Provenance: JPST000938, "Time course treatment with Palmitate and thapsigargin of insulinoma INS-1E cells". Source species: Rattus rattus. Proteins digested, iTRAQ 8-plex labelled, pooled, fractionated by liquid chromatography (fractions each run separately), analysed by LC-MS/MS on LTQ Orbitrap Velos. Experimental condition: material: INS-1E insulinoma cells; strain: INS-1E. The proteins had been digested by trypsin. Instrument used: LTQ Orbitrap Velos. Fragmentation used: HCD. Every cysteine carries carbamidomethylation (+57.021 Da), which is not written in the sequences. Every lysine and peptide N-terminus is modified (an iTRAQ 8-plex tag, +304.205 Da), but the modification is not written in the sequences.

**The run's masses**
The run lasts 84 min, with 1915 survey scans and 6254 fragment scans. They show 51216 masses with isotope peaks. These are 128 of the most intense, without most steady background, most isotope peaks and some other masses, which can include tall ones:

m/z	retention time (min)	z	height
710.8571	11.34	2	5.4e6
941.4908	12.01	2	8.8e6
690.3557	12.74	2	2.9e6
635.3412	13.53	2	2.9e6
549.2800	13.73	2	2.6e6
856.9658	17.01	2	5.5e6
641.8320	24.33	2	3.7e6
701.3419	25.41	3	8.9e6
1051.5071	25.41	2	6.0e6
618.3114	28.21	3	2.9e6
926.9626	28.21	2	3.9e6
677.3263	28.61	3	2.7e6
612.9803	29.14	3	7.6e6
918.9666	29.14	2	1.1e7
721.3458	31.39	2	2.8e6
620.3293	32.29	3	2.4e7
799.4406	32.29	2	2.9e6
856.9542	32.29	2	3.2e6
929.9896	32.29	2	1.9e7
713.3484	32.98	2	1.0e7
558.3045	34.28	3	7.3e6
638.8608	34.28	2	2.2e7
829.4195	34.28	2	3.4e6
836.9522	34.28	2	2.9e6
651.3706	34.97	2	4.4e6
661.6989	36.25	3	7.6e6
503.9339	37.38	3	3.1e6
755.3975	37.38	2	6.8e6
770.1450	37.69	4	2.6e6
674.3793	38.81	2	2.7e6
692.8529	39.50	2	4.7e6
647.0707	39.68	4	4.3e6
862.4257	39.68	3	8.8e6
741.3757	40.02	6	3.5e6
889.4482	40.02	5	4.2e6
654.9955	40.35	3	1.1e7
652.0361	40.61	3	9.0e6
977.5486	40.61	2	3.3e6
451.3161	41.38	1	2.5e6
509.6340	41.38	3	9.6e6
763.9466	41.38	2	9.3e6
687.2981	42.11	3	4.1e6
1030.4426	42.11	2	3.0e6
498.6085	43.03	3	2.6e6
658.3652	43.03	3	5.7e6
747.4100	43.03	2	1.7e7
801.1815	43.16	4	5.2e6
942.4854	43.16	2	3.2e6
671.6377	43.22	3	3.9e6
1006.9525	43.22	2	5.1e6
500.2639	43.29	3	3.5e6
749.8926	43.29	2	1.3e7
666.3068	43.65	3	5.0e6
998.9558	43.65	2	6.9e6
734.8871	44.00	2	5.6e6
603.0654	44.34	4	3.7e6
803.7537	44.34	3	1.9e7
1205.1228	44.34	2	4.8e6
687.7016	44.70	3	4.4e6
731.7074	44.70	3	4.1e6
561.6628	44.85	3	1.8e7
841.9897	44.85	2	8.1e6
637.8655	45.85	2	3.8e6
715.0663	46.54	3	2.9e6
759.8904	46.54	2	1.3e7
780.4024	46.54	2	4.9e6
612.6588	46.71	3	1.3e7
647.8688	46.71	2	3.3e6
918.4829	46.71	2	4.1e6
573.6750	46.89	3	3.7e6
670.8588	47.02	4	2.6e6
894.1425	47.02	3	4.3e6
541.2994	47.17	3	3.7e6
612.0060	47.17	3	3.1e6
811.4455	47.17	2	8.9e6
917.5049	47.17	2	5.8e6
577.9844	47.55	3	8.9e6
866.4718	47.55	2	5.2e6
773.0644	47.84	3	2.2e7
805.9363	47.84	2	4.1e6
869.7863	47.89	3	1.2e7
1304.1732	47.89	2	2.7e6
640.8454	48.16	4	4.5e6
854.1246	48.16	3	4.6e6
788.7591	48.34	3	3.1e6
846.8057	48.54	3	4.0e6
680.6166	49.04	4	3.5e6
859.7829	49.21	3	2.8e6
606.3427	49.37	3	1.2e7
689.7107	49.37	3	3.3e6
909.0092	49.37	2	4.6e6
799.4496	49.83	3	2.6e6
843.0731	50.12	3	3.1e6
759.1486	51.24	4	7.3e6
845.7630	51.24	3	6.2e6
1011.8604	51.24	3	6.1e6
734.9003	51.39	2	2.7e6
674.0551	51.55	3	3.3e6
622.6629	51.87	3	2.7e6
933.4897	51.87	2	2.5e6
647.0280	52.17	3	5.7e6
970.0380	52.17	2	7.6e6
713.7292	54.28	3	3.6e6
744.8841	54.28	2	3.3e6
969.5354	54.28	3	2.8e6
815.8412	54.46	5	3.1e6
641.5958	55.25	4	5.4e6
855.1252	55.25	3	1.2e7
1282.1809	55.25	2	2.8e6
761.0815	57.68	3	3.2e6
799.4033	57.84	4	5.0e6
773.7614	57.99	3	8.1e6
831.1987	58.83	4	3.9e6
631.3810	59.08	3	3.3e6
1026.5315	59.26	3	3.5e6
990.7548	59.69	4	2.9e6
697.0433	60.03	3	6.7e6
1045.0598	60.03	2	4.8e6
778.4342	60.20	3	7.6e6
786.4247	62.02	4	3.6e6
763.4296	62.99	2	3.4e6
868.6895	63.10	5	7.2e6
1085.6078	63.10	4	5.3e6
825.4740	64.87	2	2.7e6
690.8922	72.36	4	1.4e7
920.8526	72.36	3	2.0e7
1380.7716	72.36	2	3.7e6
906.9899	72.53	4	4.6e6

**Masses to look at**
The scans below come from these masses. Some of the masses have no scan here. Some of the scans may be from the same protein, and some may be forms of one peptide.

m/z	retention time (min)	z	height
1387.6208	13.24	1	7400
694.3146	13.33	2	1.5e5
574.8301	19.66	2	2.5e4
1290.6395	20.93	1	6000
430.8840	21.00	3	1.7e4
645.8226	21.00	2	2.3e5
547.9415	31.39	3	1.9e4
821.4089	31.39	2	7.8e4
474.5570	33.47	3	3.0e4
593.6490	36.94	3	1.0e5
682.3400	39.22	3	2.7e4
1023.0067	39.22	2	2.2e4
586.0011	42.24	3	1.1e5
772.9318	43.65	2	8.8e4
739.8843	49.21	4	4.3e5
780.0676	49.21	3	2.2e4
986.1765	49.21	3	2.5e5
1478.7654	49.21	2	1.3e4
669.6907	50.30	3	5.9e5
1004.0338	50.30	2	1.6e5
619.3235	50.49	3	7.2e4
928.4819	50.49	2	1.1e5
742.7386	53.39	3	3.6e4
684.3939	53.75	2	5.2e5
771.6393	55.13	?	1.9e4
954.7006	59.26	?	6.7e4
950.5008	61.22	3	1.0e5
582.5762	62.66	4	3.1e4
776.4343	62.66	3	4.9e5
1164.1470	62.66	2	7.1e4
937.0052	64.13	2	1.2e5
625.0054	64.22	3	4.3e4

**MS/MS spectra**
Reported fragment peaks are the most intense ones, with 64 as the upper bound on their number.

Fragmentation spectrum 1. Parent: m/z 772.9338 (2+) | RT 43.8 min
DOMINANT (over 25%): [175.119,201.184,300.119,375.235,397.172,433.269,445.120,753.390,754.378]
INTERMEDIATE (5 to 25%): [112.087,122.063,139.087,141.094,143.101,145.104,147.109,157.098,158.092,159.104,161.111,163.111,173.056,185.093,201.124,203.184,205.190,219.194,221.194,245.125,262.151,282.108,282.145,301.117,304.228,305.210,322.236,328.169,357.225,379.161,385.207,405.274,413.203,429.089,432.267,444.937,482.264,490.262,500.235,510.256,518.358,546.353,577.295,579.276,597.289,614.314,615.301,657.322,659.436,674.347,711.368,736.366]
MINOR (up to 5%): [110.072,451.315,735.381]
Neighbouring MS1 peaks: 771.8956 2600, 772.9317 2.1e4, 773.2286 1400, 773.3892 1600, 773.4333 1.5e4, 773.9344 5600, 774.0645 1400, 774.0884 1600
Sequence: QLLDPPSDLSR
Confidence: 99%
Runners-up: none
Peak assignments:
m/z 112.09: imm. R-NH3
m/z 157.10: int PS-CO
m/z 158.09: y1-NH3
m/z 175.12: y1
m/z 185.09: int PS
m/z 201.12: int LS
m/z 245.13: y2-NH3
m/z 262.15: y2
m/z 282.11: int PSD-H2O
m/z 282.15: int PPS
m/z 300.12: int PSD
m/z 305.21: tag ion
m/z 357.23: y3-H2O
m/z 375.24: y3
m/z 397.17: int DPPS
m/z 405.27: a1
m/z 413.20: int PSDL
m/z 433.27: b1
m/z 490.26: y4
m/z 500.24: int PSDLS
m/z 510.26: int PPSDL
m/z 518.36: a2
m/z 546.35: b2
m/z 577.30: y5
m/z 597.29: int PPSDLS
m/z 657.32: y6-NH3
m/z 659.44: b3
m/z 674.35: y6
m/z 753.39: y7-H2O
m/z 754.38: y7-NH3

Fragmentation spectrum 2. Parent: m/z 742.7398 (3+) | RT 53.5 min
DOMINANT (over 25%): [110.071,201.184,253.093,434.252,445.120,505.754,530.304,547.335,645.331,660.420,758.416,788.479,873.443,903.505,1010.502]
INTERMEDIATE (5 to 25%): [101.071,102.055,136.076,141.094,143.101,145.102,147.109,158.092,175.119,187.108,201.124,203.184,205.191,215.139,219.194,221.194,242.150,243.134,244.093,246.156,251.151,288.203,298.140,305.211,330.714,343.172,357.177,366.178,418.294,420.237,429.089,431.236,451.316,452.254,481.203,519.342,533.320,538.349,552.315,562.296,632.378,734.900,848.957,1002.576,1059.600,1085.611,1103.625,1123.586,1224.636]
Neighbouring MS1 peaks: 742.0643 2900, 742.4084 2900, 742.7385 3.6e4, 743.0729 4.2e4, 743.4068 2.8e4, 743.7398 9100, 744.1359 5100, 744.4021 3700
Sequence: EIIQDVTLHDLDVANAR
Confidence: 99%
Runners-up: none
Peak assignments:
m/z 101.07: imm. Q
m/z 102.06: imm. E
m/z 110.07: imm. H
m/z 158.09: y1-NH3
m/z 175.12: y1
m/z 201.12: int VT
m/z 215.14: int TL
m/z 242.15: int IQ
m/z 244.09: int QD
m/z 246.16: y2
m/z 251.15: int LH
m/z 253.09: int HD
m/z 305.21: tag ion
m/z 343.17: y3-NH3
m/z 357.18: int IQD
m/z 366.18: int LHD
m/z 431.24: y4
m/z 434.25: b1
m/z 481.20: int HDLD
m/z 505.75: y9++
m/z 519.34: a2
m/z 530.30: y5
m/z 547.34: b2
m/z 562.30: y10++
m/z 645.33: y6
m/z 660.42: b3
m/z 734.90: b10++
m/z 758.42: y7
m/z 788.48: b4
m/z 848.96: b12++
m/z 873.44: y8
m/z 903.51: b5
m/z 1002.58: b6
m/z 1010.50: y9
m/z 1085.61: b7-H2O
m/z 1103.63: b7
m/z 1123.59: y10
m/z 1224.64: y11

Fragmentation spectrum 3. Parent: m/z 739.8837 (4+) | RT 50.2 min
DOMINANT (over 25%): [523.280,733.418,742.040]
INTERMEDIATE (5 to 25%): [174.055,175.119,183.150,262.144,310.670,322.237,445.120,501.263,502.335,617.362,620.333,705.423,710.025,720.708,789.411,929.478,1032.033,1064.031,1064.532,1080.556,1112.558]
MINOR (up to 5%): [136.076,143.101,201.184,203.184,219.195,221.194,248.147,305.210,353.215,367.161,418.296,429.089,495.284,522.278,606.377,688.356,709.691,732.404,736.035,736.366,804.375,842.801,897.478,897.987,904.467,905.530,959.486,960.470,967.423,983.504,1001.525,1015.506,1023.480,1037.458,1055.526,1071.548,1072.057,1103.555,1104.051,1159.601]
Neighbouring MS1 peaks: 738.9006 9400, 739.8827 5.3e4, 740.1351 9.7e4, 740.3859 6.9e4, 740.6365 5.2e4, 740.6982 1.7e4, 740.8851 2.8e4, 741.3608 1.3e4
Sequence: W[+31.9898]PLPPGDSKDSLSM[+15.9949]GDDTLLR
Confidence: 90%
Runners-up: none
Peak assignments:
m/z 175.12: y1
m/z 305.21: tag ion
m/z 367.16: int PPGD
m/z 495.28: a1
m/z 502.34: y4
m/z 523.28: b1
m/z 617.36: y5
m/z 620.33: b2
m/z 705.42: a3
m/z 709.69: y17+++
m/z 710.03: y17+++ isotope
m/z 733.42: b3
m/z 742.04: y18+++
m/z 789.41: y7
m/z 897.48: y14-CH4SO++
m/z 897.99: y14-CH4SO++ isotope
m/z 904.47: int PGDSKD
m/z 929.48: y14++
m/z 959.49: y9-CH4SO
m/z 983.50: y16-CH4SO++
m/z 1015.51: y16++
m/z 1023.48: y9
m/z 1032.03: y17-CH4SO++
m/z 1055.53: y17-NH3++
m/z 1064.03: y17++
m/z 1064.53: y17++ isotope
m/z 1080.56: y18-CH4SO++
m/z 1103.56: y18-H2O++
m/z 1104.05: y18-H2O++ isotope
m/z 1112.56: y18++
m/z 1159.60: y11-CH4SO

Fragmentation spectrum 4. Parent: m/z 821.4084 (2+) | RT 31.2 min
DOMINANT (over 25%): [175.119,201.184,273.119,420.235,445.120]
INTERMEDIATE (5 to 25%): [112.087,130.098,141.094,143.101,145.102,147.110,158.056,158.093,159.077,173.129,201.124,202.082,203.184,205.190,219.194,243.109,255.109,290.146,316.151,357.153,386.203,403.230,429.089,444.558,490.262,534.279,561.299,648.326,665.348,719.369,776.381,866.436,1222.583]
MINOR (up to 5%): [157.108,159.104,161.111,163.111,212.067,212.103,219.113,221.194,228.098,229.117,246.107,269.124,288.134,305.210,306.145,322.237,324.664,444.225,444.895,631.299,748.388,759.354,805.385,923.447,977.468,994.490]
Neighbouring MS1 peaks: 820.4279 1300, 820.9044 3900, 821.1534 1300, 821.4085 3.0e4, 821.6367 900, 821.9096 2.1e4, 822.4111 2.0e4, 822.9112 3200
Sequence: DNNQFASASLDR
Confidence: 99%
Runners-up: none
Peak assignments:
m/z 112.09: imm. R-NH3
m/z 157.11: y1-H2O
m/z 158.09: y1-NH3
m/z 159.08: int AS
m/z 173.13: int SL-CO
m/z 175.12: y1
m/z 201.12: int SL
m/z 219.11: int FA
m/z 228.10: int SAS-H2O
m/z 229.12: int LD
m/z 243.11: int NQ
m/z 246.11: int SAS
m/z 273.12: y2-NH3
m/z 288.13: int FAS-H2O
m/z 290.15: y2
m/z 305.21: tag ion
m/z 306.15: int FAS
m/z 316.15: int SLD
m/z 357.15: int NNQ
m/z 386.20: y3-NH3
m/z 403.23: y3
m/z 420.24: b1
m/z 490.26: y4
m/z 534.28: b2
m/z 561.30: y5
m/z 631.30: b3-NH3
m/z 648.33: b3
m/z 719.37: y7
m/z 748.39: a4
m/z 759.35: b4-NH3
m/z 776.38: b4
m/z 866.44: y8
m/z 923.45: b5
m/z 977.47: b6-NH3
m/z 994.49: b6
m/z 1222.58: y11

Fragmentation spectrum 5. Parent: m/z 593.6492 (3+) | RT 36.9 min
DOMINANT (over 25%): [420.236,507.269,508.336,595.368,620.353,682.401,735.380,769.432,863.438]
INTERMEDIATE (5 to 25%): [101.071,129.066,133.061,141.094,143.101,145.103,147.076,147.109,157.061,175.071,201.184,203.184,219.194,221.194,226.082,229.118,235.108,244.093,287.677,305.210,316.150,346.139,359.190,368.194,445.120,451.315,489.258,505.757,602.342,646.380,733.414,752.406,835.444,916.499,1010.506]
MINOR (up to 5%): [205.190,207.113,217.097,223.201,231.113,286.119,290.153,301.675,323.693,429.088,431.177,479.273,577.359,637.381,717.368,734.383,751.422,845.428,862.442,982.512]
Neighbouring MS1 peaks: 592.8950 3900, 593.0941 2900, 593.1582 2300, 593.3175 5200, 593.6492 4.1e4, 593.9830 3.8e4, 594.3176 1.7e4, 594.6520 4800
Sequence: DSLDQFSSSGK
Confidence: 99%
Runners-up: none
Peak assignments:
m/z 101.07: imm. Q
m/z 147.08: int SS-CO
m/z 157.06: int SS-H2O
m/z 175.07: int SS
m/z 207.11: int FS-CO
m/z 217.10: int FS-H2O
m/z 229.12: int LD
m/z 235.11: int FS
m/z 244.09: int DQ
m/z 305.21: tag ion
m/z 316.15: int SLD
m/z 420.24: b1
m/z 451.32: y1
m/z 479.27: a2
m/z 489.26: b2-H2O
m/z 507.27: b2
m/z 508.34: y2
m/z 577.36: y3-H2O
m/z 595.37: y3
m/z 602.34: b3-H2O
m/z 620.35: b3
m/z 682.40: y4
m/z 717.37: b4-H2O
m/z 735.38: b4
m/z 751.42: y5-H2O
m/z 752.41: y5-NH3
m/z 769.43: y5
m/z 835.44: a5
m/z 845.43: b5-H2O
m/z 863.44: b5
m/z 916.50: y6
m/z 982.51: a6
m/z 1010.51: b6

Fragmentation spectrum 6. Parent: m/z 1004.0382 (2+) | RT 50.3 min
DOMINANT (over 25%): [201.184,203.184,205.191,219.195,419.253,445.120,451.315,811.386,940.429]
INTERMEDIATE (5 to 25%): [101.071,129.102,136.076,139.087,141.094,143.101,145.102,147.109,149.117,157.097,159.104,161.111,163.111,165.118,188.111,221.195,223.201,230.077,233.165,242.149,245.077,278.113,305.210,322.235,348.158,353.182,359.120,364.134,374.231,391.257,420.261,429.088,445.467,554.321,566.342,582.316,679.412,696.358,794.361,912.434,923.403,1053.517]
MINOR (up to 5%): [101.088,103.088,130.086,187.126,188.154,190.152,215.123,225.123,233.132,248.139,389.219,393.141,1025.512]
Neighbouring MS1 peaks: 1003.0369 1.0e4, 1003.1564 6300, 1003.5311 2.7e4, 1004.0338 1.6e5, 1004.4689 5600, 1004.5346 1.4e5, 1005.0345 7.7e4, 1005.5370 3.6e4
Sequence: NYNDELQFLDK
Confidence: 99%
Runners-up: none
Peak assignments:
m/z 101.07: imm. Q
m/z 136.08: imm. Y
m/z 305.21: tag ion
m/z 359.12: int NDE
m/z 389.22: int LQF
m/z 391.26: a1
m/z 393.14: int YND
m/z 419.25: b1
m/z 420.26: b1 isotope
m/z 451.32: y1
m/z 554.32: a2
m/z 566.34: y2
m/z 582.32: b2
m/z 696.36: b3
m/z 794.36: b4-NH3
m/z 811.39: b4
m/z 912.43: a5
m/z 923.40: b5-NH3
m/z 940.43: b5
m/z 1025.51: a6
m/z 1053.52: b6

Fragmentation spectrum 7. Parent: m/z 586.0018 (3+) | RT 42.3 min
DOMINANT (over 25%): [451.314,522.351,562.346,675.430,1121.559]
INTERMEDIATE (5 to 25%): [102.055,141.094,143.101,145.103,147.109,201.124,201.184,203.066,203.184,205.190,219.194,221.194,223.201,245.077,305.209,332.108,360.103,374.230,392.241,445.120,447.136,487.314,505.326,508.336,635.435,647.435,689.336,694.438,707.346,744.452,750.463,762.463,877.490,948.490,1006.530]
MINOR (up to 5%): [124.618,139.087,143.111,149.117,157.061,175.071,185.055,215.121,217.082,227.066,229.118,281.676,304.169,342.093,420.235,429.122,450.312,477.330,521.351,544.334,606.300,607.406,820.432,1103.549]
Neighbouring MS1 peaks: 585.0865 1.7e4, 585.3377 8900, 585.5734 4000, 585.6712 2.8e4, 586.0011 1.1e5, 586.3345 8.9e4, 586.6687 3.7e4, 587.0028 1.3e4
Sequence: SLGLSDEDIAK
Confidence: 99%
Runners-up: none
Peak assignments:
m/z 102.06: imm. E
m/z 175.07: int SD-CO
m/z 185.06: int SD-H2O
m/z 201.12: int LS
m/z 203.07: int SD
m/z 217.08: int DE-CO
m/z 227.07: int DE-H2O
m/z 229.12: int DI
m/z 245.08: int DE
m/z 305.21: tag ion
m/z 332.11: int SDE
m/z 342.09: int DED-H2O
m/z 360.10: int DED
m/z 392.24: b1
m/z 447.14: int SDED
m/z 451.31: y1
m/z 477.33: a2
m/z 487.31: b2-H2O
m/z 505.33: b2
m/z 522.35: y2
m/z 544.33: b3-H2O
m/z 562.35: b3
m/z 635.44: y3
m/z 647.44: a4
m/z 675.43: b4
m/z 744.45: b5-H2O
m/z 750.46: y4
m/z 762.46: b5
m/z 877.49: b6
m/z 1006.53: b7
m/z 1103.55: b8-H2O
m/z 1121.56: b8

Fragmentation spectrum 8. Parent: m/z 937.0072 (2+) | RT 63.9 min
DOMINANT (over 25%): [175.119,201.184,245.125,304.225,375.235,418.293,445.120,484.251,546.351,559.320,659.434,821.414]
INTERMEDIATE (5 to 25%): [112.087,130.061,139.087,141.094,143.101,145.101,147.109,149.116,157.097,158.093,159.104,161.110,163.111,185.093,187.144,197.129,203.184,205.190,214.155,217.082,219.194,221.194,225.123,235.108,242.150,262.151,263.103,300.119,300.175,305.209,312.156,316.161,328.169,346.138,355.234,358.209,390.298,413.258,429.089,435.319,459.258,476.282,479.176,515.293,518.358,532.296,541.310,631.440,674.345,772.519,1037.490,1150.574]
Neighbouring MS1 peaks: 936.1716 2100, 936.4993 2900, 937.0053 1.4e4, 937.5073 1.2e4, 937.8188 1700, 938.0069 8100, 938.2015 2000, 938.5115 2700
Sequence: LQIITDFDM[+15.9949]TLSR
Confidence: 99%
Runners-up: none
Peak assignments:
m/z 112.09: imm. R-NH3
m/z 158.09: y1-NH3
m/z 175.12: y1
m/z 245.13: y2-NH3
m/z 262.15: y2
m/z 305.21: tag ion
m/z 355.23: int QII
m/z 358.21: y3-NH3
m/z 375.24: y3
m/z 390.30: a1
m/z 418.29: b1
m/z 459.26: y4-NH3
m/z 476.28: y4
m/z 479.18: int TDFD
m/z 518.36: a2
m/z 546.35: b2
m/z 559.32: y5-CH4SO
m/z 631.44: a3
m/z 659.43: b3
m/z 674.35: y6-CH4SO
m/z 772.52: b4
m/z 821.41: y7-CH4SO
m/z 1037.49: y9-CH4SO
m/z 1150.57: y10-CH4SO

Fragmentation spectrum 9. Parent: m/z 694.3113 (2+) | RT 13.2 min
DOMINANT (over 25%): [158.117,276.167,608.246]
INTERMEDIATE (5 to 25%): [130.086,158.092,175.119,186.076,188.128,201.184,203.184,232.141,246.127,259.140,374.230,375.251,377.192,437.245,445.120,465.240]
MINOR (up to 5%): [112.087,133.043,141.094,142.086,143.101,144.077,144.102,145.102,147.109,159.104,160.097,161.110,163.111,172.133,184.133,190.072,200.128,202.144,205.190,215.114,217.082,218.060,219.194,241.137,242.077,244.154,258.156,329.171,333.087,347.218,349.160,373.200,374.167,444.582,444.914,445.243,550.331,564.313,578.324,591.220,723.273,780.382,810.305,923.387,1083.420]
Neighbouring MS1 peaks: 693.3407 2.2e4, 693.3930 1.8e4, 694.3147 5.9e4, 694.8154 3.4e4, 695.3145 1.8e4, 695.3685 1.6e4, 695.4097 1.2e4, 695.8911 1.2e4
Sequence: CLSDGCDTR
Confidence: 90%
Runners-up: none
Peak assignments:
m/z 112.09: imm. R-NH3
m/z 133.04: imm. C(cam)
m/z 158.09: y1-NH3
m/z 175.12: y1
m/z 217.08: int DT
m/z 218.06: int GC
m/z 258.16: y2-H2O
m/z 259.14: y2-NH3
m/z 276.17: y2
m/z 333.09: int DGC
m/z 374.17: y3-NH3
m/z 437.25: a1
m/z 465.24: b1
m/z 550.33: a2
m/z 578.32: b2
m/z 591.22: y5-NH3
m/z 608.25: y5
m/z 723.27: y6
m/z 780.38: b4
m/z 810.31: y7
m/z 923.39: y8

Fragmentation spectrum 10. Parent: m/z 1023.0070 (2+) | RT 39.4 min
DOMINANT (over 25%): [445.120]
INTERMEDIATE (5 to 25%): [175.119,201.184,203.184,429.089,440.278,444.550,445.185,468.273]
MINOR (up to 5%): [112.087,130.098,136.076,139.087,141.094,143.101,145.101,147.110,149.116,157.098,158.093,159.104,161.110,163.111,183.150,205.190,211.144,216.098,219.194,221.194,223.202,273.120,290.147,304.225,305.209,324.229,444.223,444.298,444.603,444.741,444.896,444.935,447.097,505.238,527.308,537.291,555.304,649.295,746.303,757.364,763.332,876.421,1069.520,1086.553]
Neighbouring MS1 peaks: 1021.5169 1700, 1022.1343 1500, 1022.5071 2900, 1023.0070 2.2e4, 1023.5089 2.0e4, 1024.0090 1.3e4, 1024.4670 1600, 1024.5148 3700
Sequence: YSSDTTPLLNGSSQDR
Confidence: 99%
Runners-up: none
Peak assignments:
m/z 112.09: imm. R-NH3
m/z 136.08: imm. Y
m/z 158.09: y1-NH3
m/z 175.12: y1
m/z 273.12: y2-NH3
m/z 290.15: y2
m/z 305.21: tag ion
m/z 324.23: int PLL
m/z 440.28: a1
m/z 468.27: b1
m/z 505.24: y4
m/z 527.31: a2
m/z 537.29: b2-H2O
m/z 555.30: b2
m/z 649.30: y6
m/z 746.30: y7-NH3
m/z 757.36: b4
m/z 763.33: y7
m/z 876.42: y8
m/z 1069.52: y10-NH3
m/z 1086.55: y10

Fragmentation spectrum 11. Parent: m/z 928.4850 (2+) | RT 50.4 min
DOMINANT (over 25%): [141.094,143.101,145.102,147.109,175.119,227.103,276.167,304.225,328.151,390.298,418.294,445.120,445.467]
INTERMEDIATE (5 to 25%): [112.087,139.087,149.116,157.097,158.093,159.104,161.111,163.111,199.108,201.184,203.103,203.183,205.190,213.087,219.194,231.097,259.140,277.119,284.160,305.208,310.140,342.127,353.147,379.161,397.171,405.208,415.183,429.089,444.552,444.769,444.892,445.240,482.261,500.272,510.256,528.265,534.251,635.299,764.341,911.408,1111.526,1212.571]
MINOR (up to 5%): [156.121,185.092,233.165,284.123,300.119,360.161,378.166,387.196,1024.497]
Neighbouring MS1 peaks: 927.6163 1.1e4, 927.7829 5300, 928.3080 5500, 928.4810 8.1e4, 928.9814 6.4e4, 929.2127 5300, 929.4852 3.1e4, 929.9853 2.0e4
Sequence: LPETSLFETEETR
Confidence: 99%
Runners-up: none
Peak assignments:
m/z 112.09: imm. R-NH3
m/z 158.09: y1-NH3
m/z 175.12: y1
m/z 259.14: y2-NH3
m/z 276.17: y2
m/z 305.21: tag ion
m/z 310.14: int PET-H2O
m/z 328.15: int PET
m/z 378.17: int FET
m/z 387.20: y3-H2O
m/z 390.30: a1
m/z 405.21: y3
m/z 415.18: int PETS
m/z 418.29: b1
m/z 528.27: int PETSL
m/z 534.25: y4
m/z 635.30: y5
m/z 764.34: y6
m/z 911.41: y7
m/z 1024.50: y8
m/z 1111.53: y9
m/z 1212.57: y10

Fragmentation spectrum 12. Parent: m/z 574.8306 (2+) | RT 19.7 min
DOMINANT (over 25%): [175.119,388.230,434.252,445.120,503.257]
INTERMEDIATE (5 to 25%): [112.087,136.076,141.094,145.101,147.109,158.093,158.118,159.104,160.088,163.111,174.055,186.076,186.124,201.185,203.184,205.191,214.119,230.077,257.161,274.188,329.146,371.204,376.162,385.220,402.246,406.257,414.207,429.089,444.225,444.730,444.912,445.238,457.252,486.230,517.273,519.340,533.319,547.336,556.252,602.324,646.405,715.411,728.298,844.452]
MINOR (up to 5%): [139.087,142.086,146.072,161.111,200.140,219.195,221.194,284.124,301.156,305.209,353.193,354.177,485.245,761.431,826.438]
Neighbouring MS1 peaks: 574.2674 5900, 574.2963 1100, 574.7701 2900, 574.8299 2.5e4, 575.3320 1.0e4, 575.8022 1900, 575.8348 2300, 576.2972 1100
Sequence: EIVDNVR
Confidence: 99%
Runners-up: none
Peak assignments:
m/z 112.09: imm. R-NH3
m/z 158.09: y1-NH3
m/z 175.12: y1
m/z 186.12: int NV-CO
m/z 214.12: int NV
m/z 230.08: int DN
m/z 257.16: y2-NH3
m/z 274.19: y2
m/z 305.21: tag ion
m/z 329.15: int VDN
m/z 371.20: y3-NH3
m/z 388.23: y3
m/z 406.26: a1
m/z 434.25: b1
m/z 485.25: y4-H2O
m/z 486.23: y4-NH3
m/z 503.26: y4
m/z 519.34: a2
m/z 547.34: b2
m/z 602.32: y5
m/z 646.41: b3
m/z 715.41: y6
m/z 761.43: b4

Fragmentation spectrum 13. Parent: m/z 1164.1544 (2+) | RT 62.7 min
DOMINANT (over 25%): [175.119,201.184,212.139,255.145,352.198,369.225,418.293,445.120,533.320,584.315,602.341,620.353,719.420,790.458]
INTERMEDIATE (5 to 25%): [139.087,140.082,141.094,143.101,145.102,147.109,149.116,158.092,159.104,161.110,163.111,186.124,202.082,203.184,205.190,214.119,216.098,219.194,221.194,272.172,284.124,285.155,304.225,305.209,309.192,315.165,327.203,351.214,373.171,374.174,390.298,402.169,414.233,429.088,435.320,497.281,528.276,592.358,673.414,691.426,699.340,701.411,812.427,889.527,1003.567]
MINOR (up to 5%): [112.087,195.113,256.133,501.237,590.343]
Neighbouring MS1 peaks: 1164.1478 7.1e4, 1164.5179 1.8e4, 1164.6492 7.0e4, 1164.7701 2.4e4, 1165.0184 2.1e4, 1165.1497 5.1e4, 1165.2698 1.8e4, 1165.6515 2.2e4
Sequence: IDSVAVNVSNLVLDSQPPR
Confidence: 90%
Runners-up: none
Peak assignments:
m/z 112.09: imm. R-NH3
m/z 158.09: y1-NH3
m/z 175.12: y1
m/z 186.12: int VN-CO
m/z 195.11: int PP
m/z 202.08: int SN
m/z 214.12: int VN
m/z 216.10: int SQ
m/z 255.15: y2-NH3
m/z 272.17: y2
m/z 285.16: int AVN
m/z 305.21: tag ion
m/z 315.17: int SNL
m/z 327.20: int NLV
m/z 351.21: y3-H2O
m/z 352.20: y3-NH3
m/z 369.23: y3
m/z 373.17: int DSVA
m/z 390.30: a1
m/z 414.23: int VSNL
m/z 418.29: b1
m/z 497.28: y4
m/z 533.32: b2
m/z 584.32: y5
m/z 592.36: a3
m/z 602.34: b3-H2O
m/z 620.35: b3
m/z 691.43: a4
m/z 699.34: y6
m/z 701.41: b4-H2O
m/z 719.42: b4
m/z 790.46: b5
m/z 812.43: y7
m/z 889.53: b6
m/z 1003.57: b7

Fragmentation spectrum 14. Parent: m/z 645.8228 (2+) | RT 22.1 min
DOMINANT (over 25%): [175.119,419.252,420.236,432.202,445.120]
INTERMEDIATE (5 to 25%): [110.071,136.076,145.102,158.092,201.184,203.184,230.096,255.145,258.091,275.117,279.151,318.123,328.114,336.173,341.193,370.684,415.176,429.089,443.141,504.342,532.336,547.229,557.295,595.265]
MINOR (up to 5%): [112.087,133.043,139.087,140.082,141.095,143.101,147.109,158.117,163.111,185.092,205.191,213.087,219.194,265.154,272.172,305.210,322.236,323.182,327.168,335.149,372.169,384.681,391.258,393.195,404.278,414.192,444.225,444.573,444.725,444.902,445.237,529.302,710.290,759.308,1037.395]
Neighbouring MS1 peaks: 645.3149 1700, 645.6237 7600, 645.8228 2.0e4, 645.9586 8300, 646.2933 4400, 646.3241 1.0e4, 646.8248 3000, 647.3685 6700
Sequence: NIPDDPCR
Confidence: 99%
Runners-up: none
Peak assignments:
m/z 112.09: imm. R-NH3
m/z 133.04: imm. C(cam)
m/z 158.09: y1-NH3
m/z 175.12: y1
m/z 185.09: int PD-CO
m/z 213.09: int PD
m/z 230.10: int PC-CO
m/z 258.09: int PC
m/z 305.21: tag ion
m/z 318.12: y2-NH3
m/z 328.11: int PDD
m/z 335.15: y2
m/z 391.26: a1
m/z 414.19: y3-H2O
m/z 415.18: y3-NH3
m/z 419.25: b1
m/z 432.20: y3
m/z 504.34: a2
m/z 532.34: b2
m/z 547.23: y4
m/z 759.31: y6

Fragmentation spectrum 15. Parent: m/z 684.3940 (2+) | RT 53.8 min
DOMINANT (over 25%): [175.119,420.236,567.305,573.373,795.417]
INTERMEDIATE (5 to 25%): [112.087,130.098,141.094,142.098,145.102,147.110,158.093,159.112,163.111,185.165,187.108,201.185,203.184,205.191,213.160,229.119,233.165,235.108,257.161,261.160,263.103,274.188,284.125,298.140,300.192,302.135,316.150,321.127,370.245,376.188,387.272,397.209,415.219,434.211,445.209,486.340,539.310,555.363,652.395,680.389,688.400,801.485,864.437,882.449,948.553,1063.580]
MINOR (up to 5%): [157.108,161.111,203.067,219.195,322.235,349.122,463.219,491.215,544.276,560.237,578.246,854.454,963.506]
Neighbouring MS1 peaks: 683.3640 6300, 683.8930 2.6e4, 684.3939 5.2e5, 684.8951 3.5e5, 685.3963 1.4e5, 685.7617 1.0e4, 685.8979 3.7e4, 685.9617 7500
Sequence: DFIDSVLVR
Confidence: 99%
Runners-up: none
Peak assignments:
m/z 112.09: imm. R-NH3
m/z 157.11: y1-H2O
m/z 158.09: y1-NH3
m/z 159.11: int SV-CO
m/z 175.12: y1
m/z 185.17: int VL-CO
m/z 187.11: int SV
m/z 203.07: int DS
m/z 213.16: int VL
m/z 229.12: int ID
m/z 233.17: int FI-CO
m/z 257.16: y2-NH3
m/z 261.16: int FI
m/z 274.19: y2
m/z 284.13: int DSV-H2O
m/z 298.14: int IDS-H2O
m/z 300.19: int SVL
m/z 302.14: int DSV
m/z 316.15: int IDS
m/z 370.25: y3-NH3
m/z 376.19: int FID
m/z 387.27: y3
m/z 415.22: int IDSV
m/z 420.24: b1
m/z 463.22: int FIDS
m/z 486.34: y4
m/z 539.31: a2
m/z 555.36: y5-H2O
m/z 567.31: b2
m/z 573.37: y5
m/z 652.40: a3
m/z 680.39: b3
m/z 688.40: y6
m/z 795.42: b4
m/z 801.49: y7
m/z 854.45: a5
m/z 864.44: b5-H2O
m/z 882.45: b5
m/z 948.55: y8
m/z 963.51: b6-H2O

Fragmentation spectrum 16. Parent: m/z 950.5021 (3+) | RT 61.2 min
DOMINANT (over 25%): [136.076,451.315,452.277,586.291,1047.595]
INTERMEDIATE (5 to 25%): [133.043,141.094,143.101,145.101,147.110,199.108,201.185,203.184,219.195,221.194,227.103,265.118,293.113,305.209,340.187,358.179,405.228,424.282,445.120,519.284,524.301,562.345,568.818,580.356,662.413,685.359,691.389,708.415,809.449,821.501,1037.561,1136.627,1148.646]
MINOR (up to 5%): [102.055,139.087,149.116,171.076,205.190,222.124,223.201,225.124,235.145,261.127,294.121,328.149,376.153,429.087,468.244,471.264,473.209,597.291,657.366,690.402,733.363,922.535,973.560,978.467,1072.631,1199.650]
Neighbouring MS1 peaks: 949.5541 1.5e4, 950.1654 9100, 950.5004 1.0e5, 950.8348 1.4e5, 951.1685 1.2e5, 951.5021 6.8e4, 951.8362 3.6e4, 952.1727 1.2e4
Sequence: FPLM[+15.9949]LDVYELCTPELQEK
Confidence: 99%
Runners-up: none
Peak assignments:
m/z 102.06: imm. E
m/z 133.04: imm. C(cam)
m/z 136.08: imm. Y
m/z 199.11: int TP
m/z 227.10: int PE
m/z 261.13: int LM[+15.9949]
m/z 265.12: int YE-CO
m/z 293.11: int YE
m/z 294.12: int YE isotope
m/z 305.21: tag ion
m/z 328.15: int TPE
m/z 340.19: int PEL
m/z 358.18: int PLM[+15.9949]
m/z 376.15: int M[+15.9949]LD
m/z 424.28: a1
m/z 451.32: y1
m/z 452.28: b1
m/z 468.24: int PELQ
m/z 471.26: int PLM[+15.9949]L
m/z 524.30: y6++
m/z 562.35: y2-H2O
m/z 580.36: y2
m/z 586.29: int PLM[+15.9949]LD
m/z 597.29: int PELQE
m/z 662.41: b3
m/z 685.36: int PLM[+15.9949]LDV
m/z 690.40: y3-H2O
m/z 691.39: y3-NH3
m/z 708.42: y3
m/z 809.45: b4
m/z 821.50: y4
m/z 922.54: b5
m/z 973.56: b6-CH4SO
m/z 1037.56: b6
m/z 1047.60: y6
m/z 1072.63: b7-CH4SO
m/z 1136.63: b7
m/z 1148.65: y7

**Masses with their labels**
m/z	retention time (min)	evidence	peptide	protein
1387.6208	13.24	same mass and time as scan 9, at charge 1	CLSDGCDTR	Zzef1
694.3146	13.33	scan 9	CLSDGCDTR	Zzef1
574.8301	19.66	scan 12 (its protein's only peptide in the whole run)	EIVDNVR	Top2b (rests on one peptide)
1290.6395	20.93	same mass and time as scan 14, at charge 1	NIPDDPCR	Zzef1
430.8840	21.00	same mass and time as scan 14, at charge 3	NIPDDPCR	Zzef1
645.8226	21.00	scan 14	NIPDDPCR	Zzef1
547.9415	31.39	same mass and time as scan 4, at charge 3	DNNQFASASLDR	Copb2
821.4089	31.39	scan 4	DNNQFASASLDR	Copb2
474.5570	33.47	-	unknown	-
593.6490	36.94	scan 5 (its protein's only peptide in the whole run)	DSLDQFSSSGK	Plekhh3 (rests on one peptide)
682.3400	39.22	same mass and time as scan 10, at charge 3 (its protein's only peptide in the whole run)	YSSDTTPLLNGSSQDR	Gosr1 (rests on one peptide)
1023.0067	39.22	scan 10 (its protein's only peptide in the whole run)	YSSDTTPLLNGSSQDR	Gosr1 (rests on one peptide)
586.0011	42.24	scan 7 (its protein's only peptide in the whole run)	SLGLSDEDIAK	Lars1 (rests on one peptide)
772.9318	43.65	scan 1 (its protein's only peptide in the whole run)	QLLDPPSDLSR	Urgcp (rests on one peptide)
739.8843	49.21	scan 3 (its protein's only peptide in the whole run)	W[+31.9898]PLPPGDSKDSLSM[+15.9949]GDDTLLR	Ptprn2 (rests on one peptide)
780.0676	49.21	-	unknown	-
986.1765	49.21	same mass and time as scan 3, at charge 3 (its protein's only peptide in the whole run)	W[+31.9898]PLPPGDSKDSLSM[+15.9949]GDDTLLR	Ptprn2 (rests on one peptide)
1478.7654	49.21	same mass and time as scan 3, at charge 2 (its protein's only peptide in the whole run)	W[+31.9898]PLPPGDSKDSLSM[+15.9949]GDDTLLR	Ptprn2 (rests on one peptide)
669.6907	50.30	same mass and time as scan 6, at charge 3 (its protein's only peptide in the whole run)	NYNDELQFLDK	Rtcb (rests on one peptide)
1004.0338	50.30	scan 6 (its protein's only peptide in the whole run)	NYNDELQFLDK	Rtcb (rests on one peptide)
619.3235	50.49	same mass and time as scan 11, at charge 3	LPETSLFETEETR	Kars1
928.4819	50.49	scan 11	LPETSLFETEETR	Kars1
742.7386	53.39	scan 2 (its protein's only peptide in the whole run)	EIIQDVTLHDLDVANAR	Ruvbl1 (rests on one peptide)
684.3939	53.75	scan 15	DFIDSVLVR	Tom1l2
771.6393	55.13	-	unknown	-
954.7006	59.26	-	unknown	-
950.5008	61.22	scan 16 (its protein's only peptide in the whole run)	FPLM[+15.9949]LDVYELCTPELQEK	Usp14 (rests on one peptide)
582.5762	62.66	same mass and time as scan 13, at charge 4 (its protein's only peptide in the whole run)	IDSVAVNVSNLVLDSQPPR	Otud6b (rests on one peptide)
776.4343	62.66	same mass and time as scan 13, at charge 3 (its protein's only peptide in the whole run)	IDSVAVNVSNLVLDSQPPR	Otud6b (rests on one peptide)
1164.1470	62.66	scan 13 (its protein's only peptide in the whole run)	IDSVAVNVSNLVLDSQPPR	Otud6b (rests on one peptide)
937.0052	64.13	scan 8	LQIITDFDM[+15.9949]TLSR	Nt5c3a
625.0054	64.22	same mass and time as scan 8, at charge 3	LQIITDFDM[+15.9949]TLSR	Nt5c3a

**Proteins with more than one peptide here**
- Scans 9 and 14: 2 peptides of Zinc finger ZZ-type and EF-hand domain containing 1 (Zzef1, D3ZG78, Rattus norvegicus). These scans cover residues 364-372 and 1281-1288 of its 2965 residues.